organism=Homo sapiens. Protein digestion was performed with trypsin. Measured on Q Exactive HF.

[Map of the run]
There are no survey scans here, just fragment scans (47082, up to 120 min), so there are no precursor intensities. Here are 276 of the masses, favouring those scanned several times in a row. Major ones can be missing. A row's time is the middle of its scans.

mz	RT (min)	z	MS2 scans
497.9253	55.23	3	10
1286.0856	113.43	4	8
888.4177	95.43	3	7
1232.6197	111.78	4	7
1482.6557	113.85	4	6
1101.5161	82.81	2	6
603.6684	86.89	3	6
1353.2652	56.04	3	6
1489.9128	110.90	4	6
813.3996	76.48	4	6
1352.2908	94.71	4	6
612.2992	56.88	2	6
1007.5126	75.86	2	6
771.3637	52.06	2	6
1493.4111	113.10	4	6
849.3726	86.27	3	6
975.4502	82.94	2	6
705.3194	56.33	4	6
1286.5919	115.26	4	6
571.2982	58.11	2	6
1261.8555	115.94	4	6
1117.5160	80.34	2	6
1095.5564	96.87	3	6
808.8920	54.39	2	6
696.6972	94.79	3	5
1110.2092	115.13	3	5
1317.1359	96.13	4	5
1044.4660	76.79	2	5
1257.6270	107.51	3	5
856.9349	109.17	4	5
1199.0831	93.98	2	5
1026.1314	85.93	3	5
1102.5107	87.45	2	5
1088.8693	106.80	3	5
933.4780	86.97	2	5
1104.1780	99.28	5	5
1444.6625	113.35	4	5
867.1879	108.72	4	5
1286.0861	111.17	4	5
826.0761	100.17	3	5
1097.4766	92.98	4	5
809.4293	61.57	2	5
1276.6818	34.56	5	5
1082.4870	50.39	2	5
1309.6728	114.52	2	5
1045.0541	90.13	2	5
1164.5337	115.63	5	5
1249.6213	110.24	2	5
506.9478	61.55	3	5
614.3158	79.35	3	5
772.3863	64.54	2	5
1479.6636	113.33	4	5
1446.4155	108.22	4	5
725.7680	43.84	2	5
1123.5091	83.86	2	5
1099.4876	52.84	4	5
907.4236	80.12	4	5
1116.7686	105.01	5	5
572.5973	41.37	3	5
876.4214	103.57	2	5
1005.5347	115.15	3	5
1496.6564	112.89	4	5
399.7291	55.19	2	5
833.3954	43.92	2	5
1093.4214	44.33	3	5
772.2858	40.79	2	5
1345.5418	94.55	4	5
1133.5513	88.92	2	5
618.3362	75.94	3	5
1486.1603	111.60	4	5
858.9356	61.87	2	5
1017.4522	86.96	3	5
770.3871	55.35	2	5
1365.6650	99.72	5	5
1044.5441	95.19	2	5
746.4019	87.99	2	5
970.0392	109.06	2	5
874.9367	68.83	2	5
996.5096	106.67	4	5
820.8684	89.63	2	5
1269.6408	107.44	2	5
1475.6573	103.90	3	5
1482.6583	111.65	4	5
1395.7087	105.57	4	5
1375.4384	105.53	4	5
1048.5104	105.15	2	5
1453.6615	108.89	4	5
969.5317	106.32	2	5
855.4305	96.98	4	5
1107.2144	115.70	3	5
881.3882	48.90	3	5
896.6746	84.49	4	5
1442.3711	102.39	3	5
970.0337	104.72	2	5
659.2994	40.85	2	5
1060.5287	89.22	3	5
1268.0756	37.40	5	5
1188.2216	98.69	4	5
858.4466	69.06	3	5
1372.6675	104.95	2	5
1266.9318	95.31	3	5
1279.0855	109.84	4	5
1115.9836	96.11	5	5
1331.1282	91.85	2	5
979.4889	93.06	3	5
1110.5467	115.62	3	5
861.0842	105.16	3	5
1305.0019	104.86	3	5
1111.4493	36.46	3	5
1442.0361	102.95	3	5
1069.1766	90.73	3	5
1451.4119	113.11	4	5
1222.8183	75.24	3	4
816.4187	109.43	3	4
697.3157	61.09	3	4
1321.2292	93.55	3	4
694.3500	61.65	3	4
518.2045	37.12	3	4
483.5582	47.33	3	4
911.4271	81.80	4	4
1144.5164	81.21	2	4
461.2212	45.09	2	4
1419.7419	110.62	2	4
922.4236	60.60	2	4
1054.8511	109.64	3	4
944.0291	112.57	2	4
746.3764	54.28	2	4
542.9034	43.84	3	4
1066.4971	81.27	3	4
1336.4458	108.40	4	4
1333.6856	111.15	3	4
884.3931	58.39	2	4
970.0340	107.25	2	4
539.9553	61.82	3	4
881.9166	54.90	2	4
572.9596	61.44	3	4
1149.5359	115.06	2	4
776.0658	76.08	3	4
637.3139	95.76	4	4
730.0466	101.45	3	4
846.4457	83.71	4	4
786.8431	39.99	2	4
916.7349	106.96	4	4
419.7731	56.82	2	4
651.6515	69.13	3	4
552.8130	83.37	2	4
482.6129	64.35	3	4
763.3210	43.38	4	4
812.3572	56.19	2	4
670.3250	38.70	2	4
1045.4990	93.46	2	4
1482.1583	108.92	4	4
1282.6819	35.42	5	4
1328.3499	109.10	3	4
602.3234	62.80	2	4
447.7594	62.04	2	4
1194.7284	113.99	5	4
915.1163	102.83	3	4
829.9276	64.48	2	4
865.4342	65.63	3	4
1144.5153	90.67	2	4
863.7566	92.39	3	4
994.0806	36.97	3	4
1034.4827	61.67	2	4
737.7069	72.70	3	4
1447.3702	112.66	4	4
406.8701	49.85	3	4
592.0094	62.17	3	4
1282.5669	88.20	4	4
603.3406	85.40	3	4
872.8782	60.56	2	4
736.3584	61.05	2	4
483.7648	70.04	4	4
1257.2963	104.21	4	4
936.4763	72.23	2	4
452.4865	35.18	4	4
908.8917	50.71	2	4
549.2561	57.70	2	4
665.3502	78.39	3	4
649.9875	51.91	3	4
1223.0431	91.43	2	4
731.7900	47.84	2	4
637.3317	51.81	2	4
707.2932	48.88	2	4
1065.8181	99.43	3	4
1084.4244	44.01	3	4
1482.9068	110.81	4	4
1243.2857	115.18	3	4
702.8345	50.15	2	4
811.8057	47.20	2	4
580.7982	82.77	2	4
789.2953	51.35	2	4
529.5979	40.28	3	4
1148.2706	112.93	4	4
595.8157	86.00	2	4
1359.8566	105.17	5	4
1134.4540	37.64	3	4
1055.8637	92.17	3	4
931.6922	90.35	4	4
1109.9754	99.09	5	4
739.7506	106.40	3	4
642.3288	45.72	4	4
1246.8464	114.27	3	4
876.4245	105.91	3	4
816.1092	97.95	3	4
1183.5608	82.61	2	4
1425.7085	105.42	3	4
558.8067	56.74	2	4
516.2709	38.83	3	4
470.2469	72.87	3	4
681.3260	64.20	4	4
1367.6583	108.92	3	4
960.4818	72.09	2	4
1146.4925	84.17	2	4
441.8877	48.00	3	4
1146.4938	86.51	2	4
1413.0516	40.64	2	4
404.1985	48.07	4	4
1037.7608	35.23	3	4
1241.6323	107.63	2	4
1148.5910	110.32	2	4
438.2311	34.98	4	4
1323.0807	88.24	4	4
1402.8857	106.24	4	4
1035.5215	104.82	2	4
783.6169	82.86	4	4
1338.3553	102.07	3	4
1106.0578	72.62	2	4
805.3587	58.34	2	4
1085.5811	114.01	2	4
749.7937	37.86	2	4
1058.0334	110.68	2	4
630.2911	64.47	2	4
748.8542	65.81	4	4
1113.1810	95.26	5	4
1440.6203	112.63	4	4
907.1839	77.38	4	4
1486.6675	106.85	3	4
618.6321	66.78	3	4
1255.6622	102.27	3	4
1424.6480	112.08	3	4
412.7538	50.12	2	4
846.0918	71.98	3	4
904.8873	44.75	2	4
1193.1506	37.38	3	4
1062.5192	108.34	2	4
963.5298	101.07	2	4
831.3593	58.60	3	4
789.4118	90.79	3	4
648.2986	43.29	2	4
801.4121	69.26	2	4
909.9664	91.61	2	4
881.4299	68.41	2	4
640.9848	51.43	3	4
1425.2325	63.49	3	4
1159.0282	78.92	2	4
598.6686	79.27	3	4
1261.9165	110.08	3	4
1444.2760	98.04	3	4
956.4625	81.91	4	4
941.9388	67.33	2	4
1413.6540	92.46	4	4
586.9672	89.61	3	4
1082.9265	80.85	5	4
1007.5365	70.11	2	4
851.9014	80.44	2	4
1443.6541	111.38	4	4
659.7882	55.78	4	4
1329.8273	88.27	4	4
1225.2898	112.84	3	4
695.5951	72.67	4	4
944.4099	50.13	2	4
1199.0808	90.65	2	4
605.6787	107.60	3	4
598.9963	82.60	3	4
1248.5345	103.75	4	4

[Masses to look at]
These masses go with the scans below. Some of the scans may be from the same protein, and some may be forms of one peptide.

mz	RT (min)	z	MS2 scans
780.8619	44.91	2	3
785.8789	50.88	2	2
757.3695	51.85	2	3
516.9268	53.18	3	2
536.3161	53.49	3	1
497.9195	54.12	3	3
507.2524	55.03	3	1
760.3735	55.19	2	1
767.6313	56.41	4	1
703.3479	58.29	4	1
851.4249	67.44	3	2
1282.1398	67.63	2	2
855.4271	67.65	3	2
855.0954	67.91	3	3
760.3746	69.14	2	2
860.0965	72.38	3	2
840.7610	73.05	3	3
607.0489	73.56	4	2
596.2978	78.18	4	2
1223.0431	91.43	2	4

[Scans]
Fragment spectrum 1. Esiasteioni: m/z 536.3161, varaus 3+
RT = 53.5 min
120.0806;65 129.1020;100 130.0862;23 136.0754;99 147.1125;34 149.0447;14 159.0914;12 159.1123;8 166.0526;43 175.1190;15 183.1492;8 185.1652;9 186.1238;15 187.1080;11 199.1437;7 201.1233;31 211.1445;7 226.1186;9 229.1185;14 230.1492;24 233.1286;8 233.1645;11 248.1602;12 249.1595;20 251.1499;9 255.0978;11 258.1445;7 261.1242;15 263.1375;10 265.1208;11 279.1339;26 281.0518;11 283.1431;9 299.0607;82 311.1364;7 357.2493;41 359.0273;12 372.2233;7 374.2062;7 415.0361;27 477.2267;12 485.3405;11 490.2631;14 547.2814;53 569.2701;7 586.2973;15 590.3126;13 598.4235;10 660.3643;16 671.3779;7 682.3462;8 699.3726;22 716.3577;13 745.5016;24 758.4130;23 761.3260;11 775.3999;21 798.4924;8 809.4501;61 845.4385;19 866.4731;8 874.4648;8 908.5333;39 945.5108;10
Candidate peptides:
1. GAK(cam)QSGLYFIKPLK [toss-up]
2. (cam)-GAKQSGLYFIKPLK [long shot]
Too few site-determining ions to place the modification firmly.
Source protein: Fibrinogen gamma chain (FGG, P02679), if the peptide is right
Assignments (best match):
- y1, 147.1125
- y3, 357.2493
- y4, 485.3405
- y5, 598.4235
- y6, 745.5016
- b6, 586.2973
- b7, 699.3726
- y1-H2O, 129.1020
- y1-NH3, 130.0862
- b6-NH3, 569.2701
- b7-NH3, 682.3462
- a7, 671.3779
- internal SGL, 258.1445
- F immonium, 120.0806
- Y immonium, 136.0754

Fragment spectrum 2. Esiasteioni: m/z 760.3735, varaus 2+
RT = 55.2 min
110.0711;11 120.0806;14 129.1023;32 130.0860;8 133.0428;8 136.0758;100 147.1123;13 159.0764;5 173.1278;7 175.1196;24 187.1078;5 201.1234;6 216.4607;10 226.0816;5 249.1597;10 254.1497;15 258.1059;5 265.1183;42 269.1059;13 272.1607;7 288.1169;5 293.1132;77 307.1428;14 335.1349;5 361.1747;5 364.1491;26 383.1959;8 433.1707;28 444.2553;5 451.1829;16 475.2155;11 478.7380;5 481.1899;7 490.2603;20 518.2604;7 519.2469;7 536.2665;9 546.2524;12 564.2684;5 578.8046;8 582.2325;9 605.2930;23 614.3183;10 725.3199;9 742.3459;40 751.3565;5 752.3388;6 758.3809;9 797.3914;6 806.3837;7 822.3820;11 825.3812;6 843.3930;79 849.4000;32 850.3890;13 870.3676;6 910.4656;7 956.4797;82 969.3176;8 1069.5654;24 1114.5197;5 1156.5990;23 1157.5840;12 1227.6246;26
Candidate peptides:
1. YEASILTHDS(fo)SIR [toss-up]
2. YEASILTHDSS(fo)IR [toss-up]
Too few site-determining ions to place the modification firmly.
Source protein: Fibrinogen gamma chain (FGG, P02679)
Assignments (best match):
- y1, 175.1196
- y4, 490.2603
- y5, 605.2930
- y6, 742.3459
- y7, 843.3930
- y8, 956.4797
- y8(2+), 478.7380
- y9, 1069.5654
- y10, 1156.5990
- y10(2+), 578.8046
- y11, 1227.6246
- y11(2+), 614.3183
- b2, 293.1132
- b3, 364.1491
- b4, 451.1829
- b5, 564.2684
- y6-NH3, 725.3199
- y7-H2O, 825.3812
- b4-H2O, 433.1707
- b5-H2O, 546.2524
- a2, 265.1183
- p-H2O(2+), 751.3565
- internal AS, 159.0764
- internal SI-CO, 173.1278
- internal SI, 201.1234
- internal ASI-H2O, 254.1497
- internal ASI, 272.1607
- internal EAS, 288.1169
- H immonium, 110.0711
- Y immonium, 136.0758

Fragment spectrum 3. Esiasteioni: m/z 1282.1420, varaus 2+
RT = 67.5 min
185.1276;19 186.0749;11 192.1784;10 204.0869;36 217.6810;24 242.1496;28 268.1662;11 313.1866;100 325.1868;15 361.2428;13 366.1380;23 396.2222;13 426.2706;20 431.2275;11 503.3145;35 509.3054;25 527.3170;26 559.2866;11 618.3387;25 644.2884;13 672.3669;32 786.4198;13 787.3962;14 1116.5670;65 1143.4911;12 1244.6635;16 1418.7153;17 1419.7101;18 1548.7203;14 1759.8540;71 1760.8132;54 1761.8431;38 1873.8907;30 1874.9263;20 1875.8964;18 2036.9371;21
Candidate peptides: no confident match

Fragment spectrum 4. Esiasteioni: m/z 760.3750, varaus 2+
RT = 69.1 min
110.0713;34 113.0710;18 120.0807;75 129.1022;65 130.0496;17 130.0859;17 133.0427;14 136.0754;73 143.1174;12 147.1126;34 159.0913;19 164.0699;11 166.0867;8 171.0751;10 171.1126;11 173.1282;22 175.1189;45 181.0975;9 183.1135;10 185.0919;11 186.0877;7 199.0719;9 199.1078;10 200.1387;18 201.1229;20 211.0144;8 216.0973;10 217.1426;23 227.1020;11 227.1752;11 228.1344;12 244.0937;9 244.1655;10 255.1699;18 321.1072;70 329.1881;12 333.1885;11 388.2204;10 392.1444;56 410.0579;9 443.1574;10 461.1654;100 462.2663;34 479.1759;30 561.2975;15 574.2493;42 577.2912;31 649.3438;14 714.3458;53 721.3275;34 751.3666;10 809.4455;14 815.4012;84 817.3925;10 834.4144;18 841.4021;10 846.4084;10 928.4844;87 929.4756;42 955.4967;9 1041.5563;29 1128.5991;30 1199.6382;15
Candidate peptides:
1. (fo)-YEASILTHDSSIR [very likely]
Source protein: Fibrinogen gamma chain (FGG, P02679)
Assignments:
- y1, 175.1189
- y4, 462.2663
- y5, 577.2912
- y6, 714.3458
- y7, 815.4012
- y8, 928.4844
- y10, 1128.5991
- y11, 1199.6382
- b2, 321.1072
- b3, 392.1444
- b4, 479.1759
- b4-H2O, 461.1654
- b5-H2O, 574.2493
- a1, 164.0699
- p-H2O(2+), 751.3666
- internal SI-CO, 173.1282
- internal SI-H2O, 183.1135
- internal SI, 201.1229
- internal IL, 227.1752
- H immonium, 110.0713
- Y immonium, 136.0754

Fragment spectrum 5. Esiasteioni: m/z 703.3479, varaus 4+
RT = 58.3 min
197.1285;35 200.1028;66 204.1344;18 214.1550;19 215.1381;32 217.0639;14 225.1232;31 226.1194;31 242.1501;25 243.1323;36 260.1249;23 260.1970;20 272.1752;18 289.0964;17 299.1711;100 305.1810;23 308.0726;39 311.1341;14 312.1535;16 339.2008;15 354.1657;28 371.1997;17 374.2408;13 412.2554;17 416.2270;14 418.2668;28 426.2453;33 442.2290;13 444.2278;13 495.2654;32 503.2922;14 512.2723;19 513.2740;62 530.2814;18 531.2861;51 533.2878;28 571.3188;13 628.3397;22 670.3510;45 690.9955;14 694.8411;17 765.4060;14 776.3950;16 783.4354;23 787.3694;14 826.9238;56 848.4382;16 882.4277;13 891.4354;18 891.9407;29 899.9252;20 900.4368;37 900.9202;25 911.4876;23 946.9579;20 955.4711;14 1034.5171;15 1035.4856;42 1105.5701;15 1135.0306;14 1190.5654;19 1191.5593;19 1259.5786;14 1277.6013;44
Candidate peptides:
1. VAQLEAQC(cam)QEPC(cam)K(me3)DTVQIHDITGK [likely]
Source protein: Fibrinogen gamma chain (FGG, P02679), if the peptide is right
Assignments:
- y2, 204.1344
- y3, 305.1810
- y4, 418.2668
- y5, 533.2878
- y6, 670.3510
- y7, 783.4354
- y8, 911.4876
- y15(2+), 891.9407
- y17(3+), 690.9955
- b3, 299.1711
- b4, 412.2554
- b8, 900.4368
- b15(2+), 900.9202
- y20-NH3(2+), 1191.5593
- b8-H2O, 882.4277
- internal AQLE, 442.2290

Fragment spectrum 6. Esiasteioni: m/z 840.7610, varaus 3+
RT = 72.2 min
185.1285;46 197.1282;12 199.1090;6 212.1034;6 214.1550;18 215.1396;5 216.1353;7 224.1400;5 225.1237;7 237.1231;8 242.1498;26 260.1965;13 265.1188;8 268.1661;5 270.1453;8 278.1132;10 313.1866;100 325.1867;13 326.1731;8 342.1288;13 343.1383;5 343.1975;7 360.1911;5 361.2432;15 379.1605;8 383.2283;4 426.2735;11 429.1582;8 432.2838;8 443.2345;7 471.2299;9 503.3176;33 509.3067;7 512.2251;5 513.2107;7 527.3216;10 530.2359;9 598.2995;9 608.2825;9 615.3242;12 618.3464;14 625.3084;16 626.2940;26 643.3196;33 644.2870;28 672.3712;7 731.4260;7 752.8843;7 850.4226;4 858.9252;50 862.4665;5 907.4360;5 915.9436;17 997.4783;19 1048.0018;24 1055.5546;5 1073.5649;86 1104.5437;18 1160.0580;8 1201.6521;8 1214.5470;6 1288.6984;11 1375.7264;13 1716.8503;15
Candidate peptides:
1. AIQLTYNPDESSKPNMIDAATLK [near certain]
Source protein: Fibrinogen gamma chain (FGG, P02679)
Assignments:
- y2, 260.1965
- y3, 361.2432
- y4, 432.2838
- y5, 503.3176
- y6, 618.3464
- y7, 731.4260
- y8, 862.4665
- y10, 1073.5649
- y11, 1201.6521
- y12, 1288.6984
- y13, 1375.7264
- y14(2+), 752.8843
- y16, 1716.8503
- y16(2+), 858.9252
- y17(2+), 915.9436
- y18(2+), 997.4783
- y19(2+), 1048.0018
- y20(2+), 1104.5437
- b2, 185.1285
- b3, 313.1866
- b4, 426.2735
- b5, 527.3216
- y10-H2O, 1055.5546
- y16-NH3(2+), 850.4226
- y17-NH3(2+), 907.4360
- y21-NH3(2+), 1160.0580
- b5-H2O, 509.3067
- b6-H2O, 672.3712
- internal LT-H2O, 197.1282
- internal NP, 212.1034
- internal IQ-CO, 214.1550
- internal LT, 215.1396
- internal SK, 216.1353
- internal TY-CO, 237.1231
- internal IQ, 242.1498
- internal TY, 265.1188
- internal YN, 278.1132
- internal QLT-H2O, 325.1867
- internal PDE, 342.1288
- internal QLT, 343.1975
- internal TYN, 379.1605
- internal PDES, 429.1582
- internal PDESSK, 644.2870

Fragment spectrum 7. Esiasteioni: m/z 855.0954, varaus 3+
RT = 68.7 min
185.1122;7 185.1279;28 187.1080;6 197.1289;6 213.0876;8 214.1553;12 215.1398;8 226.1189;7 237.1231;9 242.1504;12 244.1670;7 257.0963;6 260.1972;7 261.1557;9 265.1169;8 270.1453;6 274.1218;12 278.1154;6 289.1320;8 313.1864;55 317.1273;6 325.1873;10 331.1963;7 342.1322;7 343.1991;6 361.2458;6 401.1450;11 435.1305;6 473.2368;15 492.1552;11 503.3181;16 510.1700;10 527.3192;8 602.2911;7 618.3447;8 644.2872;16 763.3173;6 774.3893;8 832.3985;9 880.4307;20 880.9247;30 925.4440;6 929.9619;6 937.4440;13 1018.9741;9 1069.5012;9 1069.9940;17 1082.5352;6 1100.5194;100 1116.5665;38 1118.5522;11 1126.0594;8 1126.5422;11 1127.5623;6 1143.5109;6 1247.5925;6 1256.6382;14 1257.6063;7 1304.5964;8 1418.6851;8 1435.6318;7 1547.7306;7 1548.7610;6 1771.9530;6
Candidate peptides: not identified

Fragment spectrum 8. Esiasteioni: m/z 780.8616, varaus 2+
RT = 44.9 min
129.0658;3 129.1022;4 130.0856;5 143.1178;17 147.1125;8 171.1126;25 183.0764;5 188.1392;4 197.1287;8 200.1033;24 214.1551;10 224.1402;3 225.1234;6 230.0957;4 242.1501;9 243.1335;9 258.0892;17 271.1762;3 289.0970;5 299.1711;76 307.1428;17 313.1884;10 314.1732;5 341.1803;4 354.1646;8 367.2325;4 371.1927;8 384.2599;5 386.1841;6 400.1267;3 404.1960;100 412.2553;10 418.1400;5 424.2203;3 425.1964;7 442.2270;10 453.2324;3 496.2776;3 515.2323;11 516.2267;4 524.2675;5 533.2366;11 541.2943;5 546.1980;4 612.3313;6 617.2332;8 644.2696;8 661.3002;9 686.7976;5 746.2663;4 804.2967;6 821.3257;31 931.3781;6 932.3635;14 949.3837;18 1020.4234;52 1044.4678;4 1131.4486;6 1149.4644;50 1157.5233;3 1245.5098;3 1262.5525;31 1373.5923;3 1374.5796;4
Candidate peptides:
1. VAQLEAQC(cam)QEPC(cam)K [near certain]
Source protein: Fibrinogen gamma chain (FGG, P02679)
Assignments:
- y1, 147.1125
- y2, 307.1428
- y3, 404.1960
- y4, 533.2366
- y5, 661.3002
- y6, 821.3257
- y7, 949.3837
- y8, 1020.4234
- y9, 1149.4644
- y10, 1262.5525
- b2, 171.1126
- b3, 299.1711
- b4, 412.2553
- b5, 541.2943
- b6, 612.3313
- b10, 1157.5233
- y1-H2O, 129.1022
- y1-NH3, 130.0856
- y3-H2O, 386.1841
- y4-H2O, 515.2323
- y5-NH3, 644.2696
- y6-NH3, 804.2967
- y7-H2O, 931.3781
- y7-NH3, 932.3635
- y9-H2O, 1131.4486
- y11-NH3, 1373.5923
- y11-H2O(2+), 686.7976
- b5-NH3, 524.2675
- a2, 143.1178
- a3, 271.1762
- a4, 384.2599
- internal AQ, 200.1033
- internal QL-CO, 214.1551
- internal LE-H2O, 225.1234
- internal PC(cam)-CO, 230.0957
- internal QL, 242.1501
- internal LE, 243.1335
- internal PC(cam), 258.0892
- internal QC(cam), 289.0970
- internal AQL, 313.1884
- internal LEA, 314.1732
- internal QLE, 371.1927
- internal C(cam)QE-H2O, 400.1267
- internal C(cam)QE, 418.1400
- internal AQLE, 442.2270
- internal QC(cam)QE, 546.1980

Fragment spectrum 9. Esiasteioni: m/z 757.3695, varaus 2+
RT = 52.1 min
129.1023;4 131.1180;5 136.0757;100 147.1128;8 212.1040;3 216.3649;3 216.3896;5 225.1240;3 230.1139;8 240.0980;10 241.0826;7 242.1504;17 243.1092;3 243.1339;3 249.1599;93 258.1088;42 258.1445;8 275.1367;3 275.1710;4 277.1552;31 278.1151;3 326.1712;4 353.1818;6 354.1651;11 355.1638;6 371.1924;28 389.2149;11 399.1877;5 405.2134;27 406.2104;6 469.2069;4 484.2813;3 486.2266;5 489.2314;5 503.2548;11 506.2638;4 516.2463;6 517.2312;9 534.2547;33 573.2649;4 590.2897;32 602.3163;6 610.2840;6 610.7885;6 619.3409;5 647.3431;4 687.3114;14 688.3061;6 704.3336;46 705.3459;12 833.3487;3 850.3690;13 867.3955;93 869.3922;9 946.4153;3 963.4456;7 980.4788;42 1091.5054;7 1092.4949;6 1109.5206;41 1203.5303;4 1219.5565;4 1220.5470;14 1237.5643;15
Candidate peptides:
1. YLQEIYNSNNQK [near certain]
Source protein: Fibrinogen gamma chain (FGG, P02679)
Assignments:
- y1, 147.1128
- y2, 275.1710
- y3, 389.2149
- y4, 503.2548
- y5, 590.2897
- y6, 704.3336
- y7, 867.3955
- y8, 980.4788
- y9, 1109.5206
- b2, 277.1552
- b3, 405.2134
- b4, 534.2547
- b5, 647.3431
- y1-H2O, 129.1023
- y2-NH3, 258.1445
- y4-NH3, 486.2266
- y5-NH3, 573.2649
- y6-NH3, 687.3114
- y7-NH3, 850.3690
- y8-NH3, 963.4456
- y9-H2O, 1091.5054
- y9-NH3, 1092.4949
- y10-NH3, 1220.5470
- y10-H2O(2+), 610.2840
- b4-H2O, 516.2463
- b4-NH3, 517.2312
- a2, 249.1599
- a4, 506.2638
- a5, 619.3409
- internal EI-H2O, 225.1240
- internal QE-CO, 230.1139
- internal QE-H2O, 240.0980
- internal LQ, 242.1504
- internal NQ, 243.1092
- internal EI, 243.1339
- internal QE, 258.1088
- internal YN, 278.1151
- internal LQE-H2O, 353.1818
- internal LQE, 371.1924
- Y immonium, 136.0757
- y10-H2O(2+) iso1, 610.7885

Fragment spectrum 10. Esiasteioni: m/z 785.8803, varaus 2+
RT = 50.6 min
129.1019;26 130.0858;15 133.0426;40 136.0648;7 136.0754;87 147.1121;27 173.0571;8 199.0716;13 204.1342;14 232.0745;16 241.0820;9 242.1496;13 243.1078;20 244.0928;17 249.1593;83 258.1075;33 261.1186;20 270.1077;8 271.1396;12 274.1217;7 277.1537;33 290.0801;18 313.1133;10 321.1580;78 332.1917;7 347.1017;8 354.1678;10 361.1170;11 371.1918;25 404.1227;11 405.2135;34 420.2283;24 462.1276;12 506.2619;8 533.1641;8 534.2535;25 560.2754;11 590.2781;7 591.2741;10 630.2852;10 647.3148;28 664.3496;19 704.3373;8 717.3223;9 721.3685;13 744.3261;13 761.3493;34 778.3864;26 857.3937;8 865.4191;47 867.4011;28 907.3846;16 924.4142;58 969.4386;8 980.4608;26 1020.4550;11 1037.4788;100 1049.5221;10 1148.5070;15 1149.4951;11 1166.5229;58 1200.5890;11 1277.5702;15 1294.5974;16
Candidate peptides: unidentified

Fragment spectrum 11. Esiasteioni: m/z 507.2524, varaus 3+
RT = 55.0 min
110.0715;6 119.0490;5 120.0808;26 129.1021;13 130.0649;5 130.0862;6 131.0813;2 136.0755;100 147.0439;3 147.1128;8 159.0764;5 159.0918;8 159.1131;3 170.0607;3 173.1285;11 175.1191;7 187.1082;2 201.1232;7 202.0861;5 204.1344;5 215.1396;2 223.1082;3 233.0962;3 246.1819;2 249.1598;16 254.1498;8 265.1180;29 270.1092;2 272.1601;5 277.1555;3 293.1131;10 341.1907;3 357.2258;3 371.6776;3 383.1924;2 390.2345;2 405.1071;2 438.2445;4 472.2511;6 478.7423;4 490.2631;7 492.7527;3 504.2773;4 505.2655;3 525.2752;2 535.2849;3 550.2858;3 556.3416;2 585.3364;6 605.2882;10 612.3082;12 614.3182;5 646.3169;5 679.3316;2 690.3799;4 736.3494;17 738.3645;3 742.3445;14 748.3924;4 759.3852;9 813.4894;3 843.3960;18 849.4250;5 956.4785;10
Candidate peptides:
1. YEASILTHDS(fo)SIR [toss-up]
2. YEASILTHDSS(fo)IR [long shot]
Too few site-determining ions to place the modification firmly.
Source protein: Fibrinogen gamma chain (FGG, P02679)
Assignments (best match):
- y1, 175.1191
- y4, 490.2631
- y5, 605.2882
- y6, 742.3445
- y6(2+), 371.6776
- y7, 843.3960
- y8, 956.4785
- y8(2+), 478.7423
- y9(2+), 535.2849
- y11(2+), 614.3182
- b2, 293.1131
- y3-H2O, 357.2258
- y4-H2O, 472.2511
- a2, 265.1180
- internal AS-CO, 131.0813
- internal AS, 159.0764
- internal SI-CO, 173.1285
- internal SI, 201.1232
- internal LT, 215.1396
- internal ASI-H2O, 254.1498
- internal ASI, 272.1601
- H immonium, 110.0715
- Y immonium, 136.0755

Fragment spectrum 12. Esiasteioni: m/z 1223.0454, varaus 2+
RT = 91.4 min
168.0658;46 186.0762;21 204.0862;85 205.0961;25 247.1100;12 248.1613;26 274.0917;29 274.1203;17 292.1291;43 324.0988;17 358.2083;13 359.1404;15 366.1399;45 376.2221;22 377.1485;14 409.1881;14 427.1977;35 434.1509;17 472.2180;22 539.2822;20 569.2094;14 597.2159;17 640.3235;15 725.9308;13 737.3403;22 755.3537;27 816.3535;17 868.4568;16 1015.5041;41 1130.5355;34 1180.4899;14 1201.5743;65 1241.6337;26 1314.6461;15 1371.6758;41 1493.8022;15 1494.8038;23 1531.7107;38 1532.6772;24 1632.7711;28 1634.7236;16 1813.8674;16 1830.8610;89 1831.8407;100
Candidate peptides:
1. FGSYC(cam)PTTC(cam)GIADFLS(fo)TYQTK [very likely]
Source protein: Fibrinogen gamma chain (FGG, P02679)
Assignments:
- y2, 248.1613
- y3, 376.2221
- y4, 539.2822
- y5, 640.3235
- y6, 755.3537
- y7, 868.4568
- y8, 1015.5041
- y9, 1130.5355
- y10, 1201.5743
- y11, 1314.6461
- y12, 1371.6758
- y13, 1531.7107
- y14, 1632.7711
- y16, 1830.8610
- b2, 205.0961
- b3, 292.1291
- y3-H2O, 358.2083
- y6-H2O, 737.3403
- y16-NH3, 1813.8674
- b3-H2O, 274.1203
- b5-H2O, 597.2159
- internal YC(cam), 324.0988
- internal C(cam)PT, 359.1404

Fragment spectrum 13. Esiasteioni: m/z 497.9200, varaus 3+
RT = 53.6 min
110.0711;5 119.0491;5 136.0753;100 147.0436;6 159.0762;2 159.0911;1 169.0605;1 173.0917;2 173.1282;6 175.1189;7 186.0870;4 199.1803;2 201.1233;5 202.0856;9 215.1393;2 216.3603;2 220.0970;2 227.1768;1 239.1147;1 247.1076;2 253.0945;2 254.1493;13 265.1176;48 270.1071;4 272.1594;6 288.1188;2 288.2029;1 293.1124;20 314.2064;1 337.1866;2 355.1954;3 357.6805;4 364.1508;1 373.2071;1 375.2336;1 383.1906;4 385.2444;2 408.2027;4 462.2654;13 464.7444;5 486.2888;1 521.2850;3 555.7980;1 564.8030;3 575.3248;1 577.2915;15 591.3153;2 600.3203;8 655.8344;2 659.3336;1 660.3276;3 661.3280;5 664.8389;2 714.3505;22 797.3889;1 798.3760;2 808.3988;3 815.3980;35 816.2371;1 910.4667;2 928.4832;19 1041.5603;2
Relative to scan 4, this peptide measures about 28.00 Da lighter. Recurring here: scan 4's y1, y4, y5, y6, y7 and y8. Shifted by that mass: that scan's b2 to 293.1124, b3 to 364.1508.
Candidate peptides:
1. YEASILTHDSSIR [near certain]
Source protein: Fibrinogen gamma chain (FGG, P02679)
Assignments:
- y1, 175.1189
- y2, 288.2029
- y3, 375.2336
- y4, 462.2654
- y5, 577.2915
- y6, 714.3505
- y6(2+), 357.6805
- y7, 815.3980
- y7(2+), 408.2027
- y8, 928.4832
- y8(2+), 464.7444
- y9, 1041.5603
- y9(2+), 521.2850
- y10(2+), 564.8030
- y11(2+), 600.3203
- y12(2+), 664.8389
- b2, 293.1124
- b3, 364.1508
- y7-H2O, 797.3889
- y7-NH3, 798.3760
- y8-H2O, 910.4667
- y10-H2O(2+), 555.7980
- y11-H2O(2+), 591.3153
- y12-H2O(2+), 655.8344
- b6-H2O, 659.3336
- a2, 265.1176
- internal AS, 159.0762
- internal SI-CO, 173.1282
- internal IL-CO, 199.1803
- internal SI, 201.1233
- internal LT, 215.1393
- internal IL, 227.1768
- internal TH, 239.1147
- internal HD, 253.0945
- internal ASI-H2O, 254.1493
- internal EAS-H2O, 270.1071
- internal ASI, 272.1594
- internal EAS, 288.1188
- internal SIL, 314.2064
- internal ASIL, 385.2444
- H immonium, 110.0711
- Y immonium, 136.0753

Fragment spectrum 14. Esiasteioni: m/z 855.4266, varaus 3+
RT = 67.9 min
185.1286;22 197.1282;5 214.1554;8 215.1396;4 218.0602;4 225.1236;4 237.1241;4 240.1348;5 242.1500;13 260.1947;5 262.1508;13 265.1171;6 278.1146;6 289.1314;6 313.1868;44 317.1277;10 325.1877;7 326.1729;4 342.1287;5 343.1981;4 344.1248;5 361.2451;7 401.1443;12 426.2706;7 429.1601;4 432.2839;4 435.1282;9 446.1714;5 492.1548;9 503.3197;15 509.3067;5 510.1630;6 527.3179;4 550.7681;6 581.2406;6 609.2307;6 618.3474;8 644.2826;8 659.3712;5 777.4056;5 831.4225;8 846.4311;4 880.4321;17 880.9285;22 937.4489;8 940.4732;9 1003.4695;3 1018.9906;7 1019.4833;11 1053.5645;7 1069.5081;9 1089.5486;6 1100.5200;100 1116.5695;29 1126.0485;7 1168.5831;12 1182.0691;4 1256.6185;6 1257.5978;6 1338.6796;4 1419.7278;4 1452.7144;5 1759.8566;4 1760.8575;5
Candidate peptides:
1. AIQLTYNPDES(fo)SKPNM(ox)IDAATLK [toss-up]
2. AIQLTYNPDESS(fo)KPNM(ox)IDAATLK [toss-up]
Too few site-determining ions to place the modification firmly.
Source protein: Fibrinogen gamma chain (FGG, P02679)
Assignments (best match):
- y2, 260.1947
- y3, 361.2451
- y4, 432.2839
- y5, 503.3197
- y6, 618.3474
- y10, 1089.5486
- y13, 1419.7278
- y16, 1760.8575
- y16(2+), 880.9285
- y18(2+), 1019.4833
- b2, 185.1286
- b3, 313.1868
- b4, 426.2706
- b5, 527.3179
- y21-NH3(2+), 1182.0691
- b5-H2O, 509.3067
- internal QLT-H2O, 325.1877
- internal PDE, 342.1287
- internal QLT, 343.1981

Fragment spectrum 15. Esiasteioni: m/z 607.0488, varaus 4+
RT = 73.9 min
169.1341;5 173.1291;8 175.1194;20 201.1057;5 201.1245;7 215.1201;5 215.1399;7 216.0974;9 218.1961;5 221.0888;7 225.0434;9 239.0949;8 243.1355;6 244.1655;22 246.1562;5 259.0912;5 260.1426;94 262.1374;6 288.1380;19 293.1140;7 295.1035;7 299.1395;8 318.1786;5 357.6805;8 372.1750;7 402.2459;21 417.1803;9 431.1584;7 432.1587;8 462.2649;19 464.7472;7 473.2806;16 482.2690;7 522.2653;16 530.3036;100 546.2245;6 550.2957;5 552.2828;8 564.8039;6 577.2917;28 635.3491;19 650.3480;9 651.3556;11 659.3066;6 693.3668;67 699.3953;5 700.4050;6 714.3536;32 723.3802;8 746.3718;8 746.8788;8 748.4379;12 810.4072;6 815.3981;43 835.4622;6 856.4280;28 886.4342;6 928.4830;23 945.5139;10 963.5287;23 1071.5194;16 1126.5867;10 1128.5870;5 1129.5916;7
Against scan 13, this peptide measures about 933.43 Da heavier. Shared peaks include scan 13's y4, y5, y6, y6(2+), y7, y8, y8(2+) and y10(2+).
Candidate peptides:
1. (carb)-MLEEIM(ox)KYEASILTHDSSIR [very likely]
Source protein: Fibrinogen gamma chain (FGG, P02679)
Assignments:
- y1, 175.1194
- y4, 462.2649
- y5, 577.2917
- y6, 714.3536
- y6(2+), 357.6805
- y7, 815.3981
- y8, 928.4830
- y8(2+), 464.7472
- y10, 1128.5870
- y10(2+), 564.8039
- y13(2+), 746.3718
- b2, 288.1380
- b3, 417.1803
- b4, 546.2245
- b5, 659.3066
- b14(2+), 856.4280
- a2, 260.1426
- internal LEE, 372.1750
- internal IM(ox)KY, 552.2828
- y13(2+) iso1, 746.8788
- y10 iso1, 1129.5916

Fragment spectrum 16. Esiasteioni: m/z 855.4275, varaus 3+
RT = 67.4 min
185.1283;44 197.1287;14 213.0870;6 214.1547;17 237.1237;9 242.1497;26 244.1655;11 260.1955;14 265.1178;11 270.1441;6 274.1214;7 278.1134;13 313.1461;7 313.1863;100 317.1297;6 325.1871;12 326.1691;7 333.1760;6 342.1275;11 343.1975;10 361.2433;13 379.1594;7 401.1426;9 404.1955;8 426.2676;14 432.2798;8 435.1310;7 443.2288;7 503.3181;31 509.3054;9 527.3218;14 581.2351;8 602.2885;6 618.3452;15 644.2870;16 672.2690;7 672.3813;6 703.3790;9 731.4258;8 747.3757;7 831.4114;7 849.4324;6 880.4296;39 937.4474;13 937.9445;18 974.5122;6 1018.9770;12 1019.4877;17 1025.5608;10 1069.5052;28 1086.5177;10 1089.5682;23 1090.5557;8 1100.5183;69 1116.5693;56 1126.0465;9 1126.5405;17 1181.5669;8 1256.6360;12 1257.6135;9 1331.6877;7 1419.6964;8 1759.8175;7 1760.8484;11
Candidate peptides:
1. AIQLTYNPDES(fo)SKPNM(ox)IDAATLK [toss-up]
2. AIQLTYNPDESS(fo)KPNM(ox)IDAATLK [toss-up]
Too few site-determining ions to place the modification firmly.
Source protein: Fibrinogen gamma chain (FGG, P02679)
Assignments (best match):
- y2, 260.1955
- y3, 361.2433
- y4, 432.2798
- y5, 503.3181
- y6, 618.3452
- y7, 731.4258
- y10, 1089.5682
- y13, 1419.6964
- y16, 1760.8484
- y17(2+), 937.9445
- y18(2+), 1019.4877
- y20(2+), 1126.5405
- b2, 185.1283
- b3, 313.1863
- b4, 426.2676
- b5, 527.3218
- y9-H2O, 974.5122
- y10-CH4SO, 1025.5608
- y21-H2O(2+), 1181.5669
- b5-H2O, 509.3054
- b6-H2O, 672.3813
- p-H2O(3+), 849.4324
- internal PD, 213.0870
- internal IQ-CO, 214.1547
- internal TY-CO, 237.1237
- internal IQ, 242.1497
- internal TY, 265.1178
- internal YN, 278.1134
- internal QLT-H2O, 325.1871
- internal PDE, 342.1275
- internal QLT, 343.1975
- internal TYN, 379.1594

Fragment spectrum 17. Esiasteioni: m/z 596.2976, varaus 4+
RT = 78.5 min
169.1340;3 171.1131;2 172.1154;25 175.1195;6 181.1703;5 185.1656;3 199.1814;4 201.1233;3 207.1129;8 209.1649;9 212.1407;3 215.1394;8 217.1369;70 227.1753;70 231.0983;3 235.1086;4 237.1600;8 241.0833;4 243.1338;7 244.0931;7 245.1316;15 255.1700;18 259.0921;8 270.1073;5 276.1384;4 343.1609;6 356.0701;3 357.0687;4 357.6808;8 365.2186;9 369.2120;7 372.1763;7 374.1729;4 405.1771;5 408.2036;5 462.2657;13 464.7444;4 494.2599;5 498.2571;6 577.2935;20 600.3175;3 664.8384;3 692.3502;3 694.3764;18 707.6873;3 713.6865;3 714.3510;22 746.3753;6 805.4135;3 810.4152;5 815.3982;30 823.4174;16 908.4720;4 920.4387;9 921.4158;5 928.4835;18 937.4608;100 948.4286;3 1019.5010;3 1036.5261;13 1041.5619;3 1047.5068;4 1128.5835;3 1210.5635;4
Relative to scan 15, this peptide measures about 43.00 Da lighter. Recurring here: scan 15's y5, y6, y6(2+), y7, y8, y8(2+), y10 and y13(2+). Shifted by that mass: that scan's b2 to 245.1316, b3 to 374.1729.
Candidate peptides:
1. MLEEIM(ox)KYEASILTHDSSIR [near certain]
Source protein: Fibrinogen gamma chain (FGG, P02679)
Assignments:
- y1, 175.1195
- y4, 462.2657
- y5, 577.2935
- y6, 714.3510
- y6(2+), 357.6808
- y7, 815.3982
- y7(2+), 408.2036
- y8, 928.4835
- y8(2+), 464.7444
- y9, 1041.5619
- y10, 1128.5835
- y11(2+), 600.3175
- y12(2+), 664.8384
- y13(2+), 746.3753
- y14(2+), 810.4152
- b2, 245.1316
- b3, 374.1729
- a2, 217.1369
- internal LEE, 372.1763

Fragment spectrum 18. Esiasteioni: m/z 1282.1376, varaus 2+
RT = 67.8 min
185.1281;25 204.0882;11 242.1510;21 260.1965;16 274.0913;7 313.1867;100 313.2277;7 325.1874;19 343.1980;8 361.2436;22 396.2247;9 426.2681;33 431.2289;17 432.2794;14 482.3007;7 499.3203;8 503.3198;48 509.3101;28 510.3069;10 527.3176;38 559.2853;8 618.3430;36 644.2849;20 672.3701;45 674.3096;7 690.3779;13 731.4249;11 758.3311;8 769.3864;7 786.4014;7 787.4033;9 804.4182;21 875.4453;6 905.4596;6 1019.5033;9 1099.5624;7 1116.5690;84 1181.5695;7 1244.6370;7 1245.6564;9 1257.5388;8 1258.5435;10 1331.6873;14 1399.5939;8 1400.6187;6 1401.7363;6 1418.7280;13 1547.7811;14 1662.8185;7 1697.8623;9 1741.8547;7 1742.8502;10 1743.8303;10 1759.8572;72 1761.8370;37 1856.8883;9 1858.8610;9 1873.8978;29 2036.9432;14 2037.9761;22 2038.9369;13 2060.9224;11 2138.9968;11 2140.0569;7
Candidate peptides: unknown

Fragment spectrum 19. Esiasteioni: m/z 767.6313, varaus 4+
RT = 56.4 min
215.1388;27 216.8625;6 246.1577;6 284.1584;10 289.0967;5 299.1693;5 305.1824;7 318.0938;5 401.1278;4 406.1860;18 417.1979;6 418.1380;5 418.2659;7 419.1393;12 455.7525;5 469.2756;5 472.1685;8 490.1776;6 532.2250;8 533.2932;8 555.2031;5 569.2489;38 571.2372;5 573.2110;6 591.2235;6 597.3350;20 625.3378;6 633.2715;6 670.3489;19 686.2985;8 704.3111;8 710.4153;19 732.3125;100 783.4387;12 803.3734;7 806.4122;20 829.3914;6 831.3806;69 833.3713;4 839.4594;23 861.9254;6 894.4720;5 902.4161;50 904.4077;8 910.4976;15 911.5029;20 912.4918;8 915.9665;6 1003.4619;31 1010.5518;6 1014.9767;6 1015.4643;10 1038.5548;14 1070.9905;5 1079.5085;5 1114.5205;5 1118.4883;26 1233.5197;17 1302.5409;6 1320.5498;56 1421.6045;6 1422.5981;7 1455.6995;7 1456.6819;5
Candidate peptides:
1. EK(me3)VAQLEAQC(cam)QEPC(cam)KDTVQIHDITGK [long shot]
Source protein: Fibrinogen gamma chain (FGG, P02679), if the peptide is right
Assignments:
- y3, 305.1824
- y4, 418.2659
- y5, 533.2932
- y6, 670.3489
- y7, 783.4387
- y9, 1010.5518
- y14(2+), 806.4122
- y17(2+), 1014.9767
- y19(2+), 1114.5205
- b8, 911.5029
- b12, 1456.6819
- y8-NH3, 894.4720
- y15-H2O(2+), 861.9254

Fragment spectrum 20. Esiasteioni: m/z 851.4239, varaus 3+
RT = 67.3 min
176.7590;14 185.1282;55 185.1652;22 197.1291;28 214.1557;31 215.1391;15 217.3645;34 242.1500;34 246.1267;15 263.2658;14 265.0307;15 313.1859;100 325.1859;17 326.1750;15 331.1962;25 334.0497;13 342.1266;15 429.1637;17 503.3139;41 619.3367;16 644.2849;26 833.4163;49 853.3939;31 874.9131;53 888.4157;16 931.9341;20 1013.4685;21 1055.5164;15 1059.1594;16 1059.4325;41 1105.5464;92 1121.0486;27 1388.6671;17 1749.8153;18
Candidate peptides:
1. AIQLTYNPDESSKP(ox)NM(ox)IDAATLK [long shot]
Source protein: Fibrinogen gamma chain (FGG, P02679), if the peptide is right
Assignments:
- y5, 503.3139
- y10, 1105.5464
- y16(2+), 874.9131
- y17(2+), 931.9341
- y18(2+), 1013.4685
- b2, 185.1282
- b3, 313.1859
- internal PDE, 342.1266
- internal PDESSK, 644.2849

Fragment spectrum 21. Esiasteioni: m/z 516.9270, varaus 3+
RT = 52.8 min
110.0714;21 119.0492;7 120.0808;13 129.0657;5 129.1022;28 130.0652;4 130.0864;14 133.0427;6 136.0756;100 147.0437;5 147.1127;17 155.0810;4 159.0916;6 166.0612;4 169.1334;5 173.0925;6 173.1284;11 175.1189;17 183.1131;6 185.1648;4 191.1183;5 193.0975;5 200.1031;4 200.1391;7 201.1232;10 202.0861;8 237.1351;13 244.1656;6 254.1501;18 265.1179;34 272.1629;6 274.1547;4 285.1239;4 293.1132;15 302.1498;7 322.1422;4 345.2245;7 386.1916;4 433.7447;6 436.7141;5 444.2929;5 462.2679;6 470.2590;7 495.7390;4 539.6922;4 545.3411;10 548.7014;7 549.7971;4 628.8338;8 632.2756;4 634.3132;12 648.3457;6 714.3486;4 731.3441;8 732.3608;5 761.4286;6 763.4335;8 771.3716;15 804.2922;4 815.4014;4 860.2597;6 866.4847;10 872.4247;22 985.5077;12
Relative to scan 13, the neutral mass is about 57.02 Da heavier. Shared peaks include scan 13's b2, y1 and y4. Shifted by that mass, divided by the ion's charge: scan 13's y5 to 634.3132, y6 to 771.3716, y6(2+) to 386.1916, y7 to 872.4247, y7(2+) to 436.7141.
Candidate peptides:
1. YEASILTHD(cam)SSIR [likely]
Source protein: Fibrinogen gamma chain (FGG, P02679), if the peptide is right
Assignments:
- y1, 175.1189
- y4, 462.2679
- y5, 634.3132
- y6, 771.3716
- y6(2+), 386.1916
- y7, 872.4247
- y7(2+), 436.7141
- y8, 985.5077
- y9(2+), 549.7971
- y11(2+), 628.8338
- b2, 293.1132
- a2, 265.1179
- internal SI-CO, 173.1284
- internal SI-H2O, 183.1131
- internal SI, 201.1232
- internal ASI-H2O, 254.1501
- internal ASI, 272.1629
- H immonium, 110.0714
- Y immonium, 136.0756

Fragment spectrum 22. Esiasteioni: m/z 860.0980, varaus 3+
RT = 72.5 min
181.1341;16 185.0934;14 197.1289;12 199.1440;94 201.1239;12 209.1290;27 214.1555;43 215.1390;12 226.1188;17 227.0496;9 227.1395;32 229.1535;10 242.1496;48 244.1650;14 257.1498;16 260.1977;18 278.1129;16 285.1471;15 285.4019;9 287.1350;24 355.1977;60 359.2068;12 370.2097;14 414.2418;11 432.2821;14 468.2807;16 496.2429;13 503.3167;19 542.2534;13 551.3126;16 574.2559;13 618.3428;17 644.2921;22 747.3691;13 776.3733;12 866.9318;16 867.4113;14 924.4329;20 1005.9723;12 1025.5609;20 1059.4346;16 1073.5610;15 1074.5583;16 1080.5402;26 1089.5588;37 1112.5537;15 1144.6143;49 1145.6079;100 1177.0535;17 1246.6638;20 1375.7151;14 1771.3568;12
Candidate peptides:
1. (ac)-AIQLTYNPDESSKPNM(ox)IDAATLK [long shot]
Source protein: Fibrinogen gamma chain (FGG, P02679), if the peptide is right
Assignments:
- y2, 260.1977
- y4, 432.2821
- y5, 503.3167
- y6, 618.3428
- y10, 1089.5588
- y16(2+), 866.9318
- y20(2+), 1112.5537
- b2, 227.1395
- b3, 355.1977
- b4, 468.2807
- b16(2+), 924.4329
- y10-CH4SO, 1025.5609
- y20-CH4SO(2+), 1080.5402
- b2-H2O, 209.1290
- b5-H2O, 551.3126
- a2, 199.1440
- internal PDESSK, 644.2921

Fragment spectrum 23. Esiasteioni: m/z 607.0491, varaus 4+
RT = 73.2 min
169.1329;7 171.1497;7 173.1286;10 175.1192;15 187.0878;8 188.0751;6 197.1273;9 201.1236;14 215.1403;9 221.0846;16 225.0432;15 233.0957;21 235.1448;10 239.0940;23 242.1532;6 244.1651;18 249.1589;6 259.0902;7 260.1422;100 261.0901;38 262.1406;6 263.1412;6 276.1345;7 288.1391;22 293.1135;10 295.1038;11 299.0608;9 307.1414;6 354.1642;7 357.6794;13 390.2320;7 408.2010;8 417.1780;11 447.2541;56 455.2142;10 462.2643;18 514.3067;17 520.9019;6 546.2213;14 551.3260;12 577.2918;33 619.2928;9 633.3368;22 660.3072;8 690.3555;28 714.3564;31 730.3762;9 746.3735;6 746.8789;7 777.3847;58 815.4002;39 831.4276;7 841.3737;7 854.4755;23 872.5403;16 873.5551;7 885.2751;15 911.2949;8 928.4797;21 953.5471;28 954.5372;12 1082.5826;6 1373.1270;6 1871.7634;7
Same precursor as scan 15. The peaks in common include that scan's y1, y4, y5, y6, y6(2+), y7, y8 and y13(2+).
Candidate peptides:
1. (carb)-MLEEIM(ox)KYEASILTHDSSIR [very likely]
Source protein: Fibrinogen gamma chain (FGG, P02679)
Assignments:
- y1, 175.1192
- y4, 462.2643
- y5, 577.2918
- y6, 714.3564
- y6(2+), 357.6794
- y7, 815.4002
- y7(2+), 408.2010
- y8, 928.4797
- y13(2+), 746.3735
- b2, 288.1391
- b3, 417.1780
- b4, 546.2213
- a2, 260.1422
- y13(2+) iso1, 746.8789

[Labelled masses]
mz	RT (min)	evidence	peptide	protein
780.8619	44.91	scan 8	VAQLEAQC(cam)QEPC(cam)K	FGG
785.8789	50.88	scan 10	unassigned	-
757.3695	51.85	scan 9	YLQEIYNSNNQK	FGG
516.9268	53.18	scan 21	YEASILTHD(cam)SSIR (uncertain)	FGG, if the peptide is right
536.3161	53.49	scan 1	GAK(cam)QSGLYFIKPLK (uncertain)	FGG, if the peptide is right
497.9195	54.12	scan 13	YEASILTHDSSIR	FGG
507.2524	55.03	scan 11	YEASILTHDS(fo)SIR (site uncertain)	FGG
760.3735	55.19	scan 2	YEASILTHDS(fo)SIR (site uncertain)	FGG
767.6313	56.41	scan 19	EK(me3)VAQLEAQC(cam)QEPC(cam)KDTVQIHDITGK (only a guess)	FGG, if the peptide is right
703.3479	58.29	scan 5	VAQLEAQC(cam)QEPC(cam)K(me3)DTVQIHDITGK (uncertain)	FGG, if the peptide is right
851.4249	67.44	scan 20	AIQLTYNPDESSKP(ox)NM(ox)IDAATLK (only a guess)	FGG, if the peptide is right
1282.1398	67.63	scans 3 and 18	unassigned	-
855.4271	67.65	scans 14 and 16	AIQLTYNPDES(fo)SKPNM(ox)IDAATLK (site uncertain)	FGG
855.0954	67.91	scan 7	unassigned	-
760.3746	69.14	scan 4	(fo)-YEASILTHDSSIR	FGG
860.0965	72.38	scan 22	(ac)-AIQLTYNPDESSKPNM(ox)IDAATLK (only a guess)	FGG, if the peptide is right
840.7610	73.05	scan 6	AIQLTYNPDESSKPNMIDAATLK	FGG
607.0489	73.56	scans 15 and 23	(carb)-MLEEIM(ox)KYEASILTHDSSIR	FGG
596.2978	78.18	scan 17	MLEEIM(ox)KYEASILTHDSSIR	FGG
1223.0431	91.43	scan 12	FGSYC(cam)PTTC(cam)GIADFLS(fo)TYQTK	FGG

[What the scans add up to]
- Scans 2, 4, 6, 8, 9, 11, 12, 13, 14, 15, 16, 17 and 23: 6 peptides of Fibrinogen gamma chain (FGG, P02679). These scans cover residues 41-61, 89-111, 115-146 and 154-166 of its 453 residues. Scans 1, 5, 19, 20, 21 and 22 may belong here too.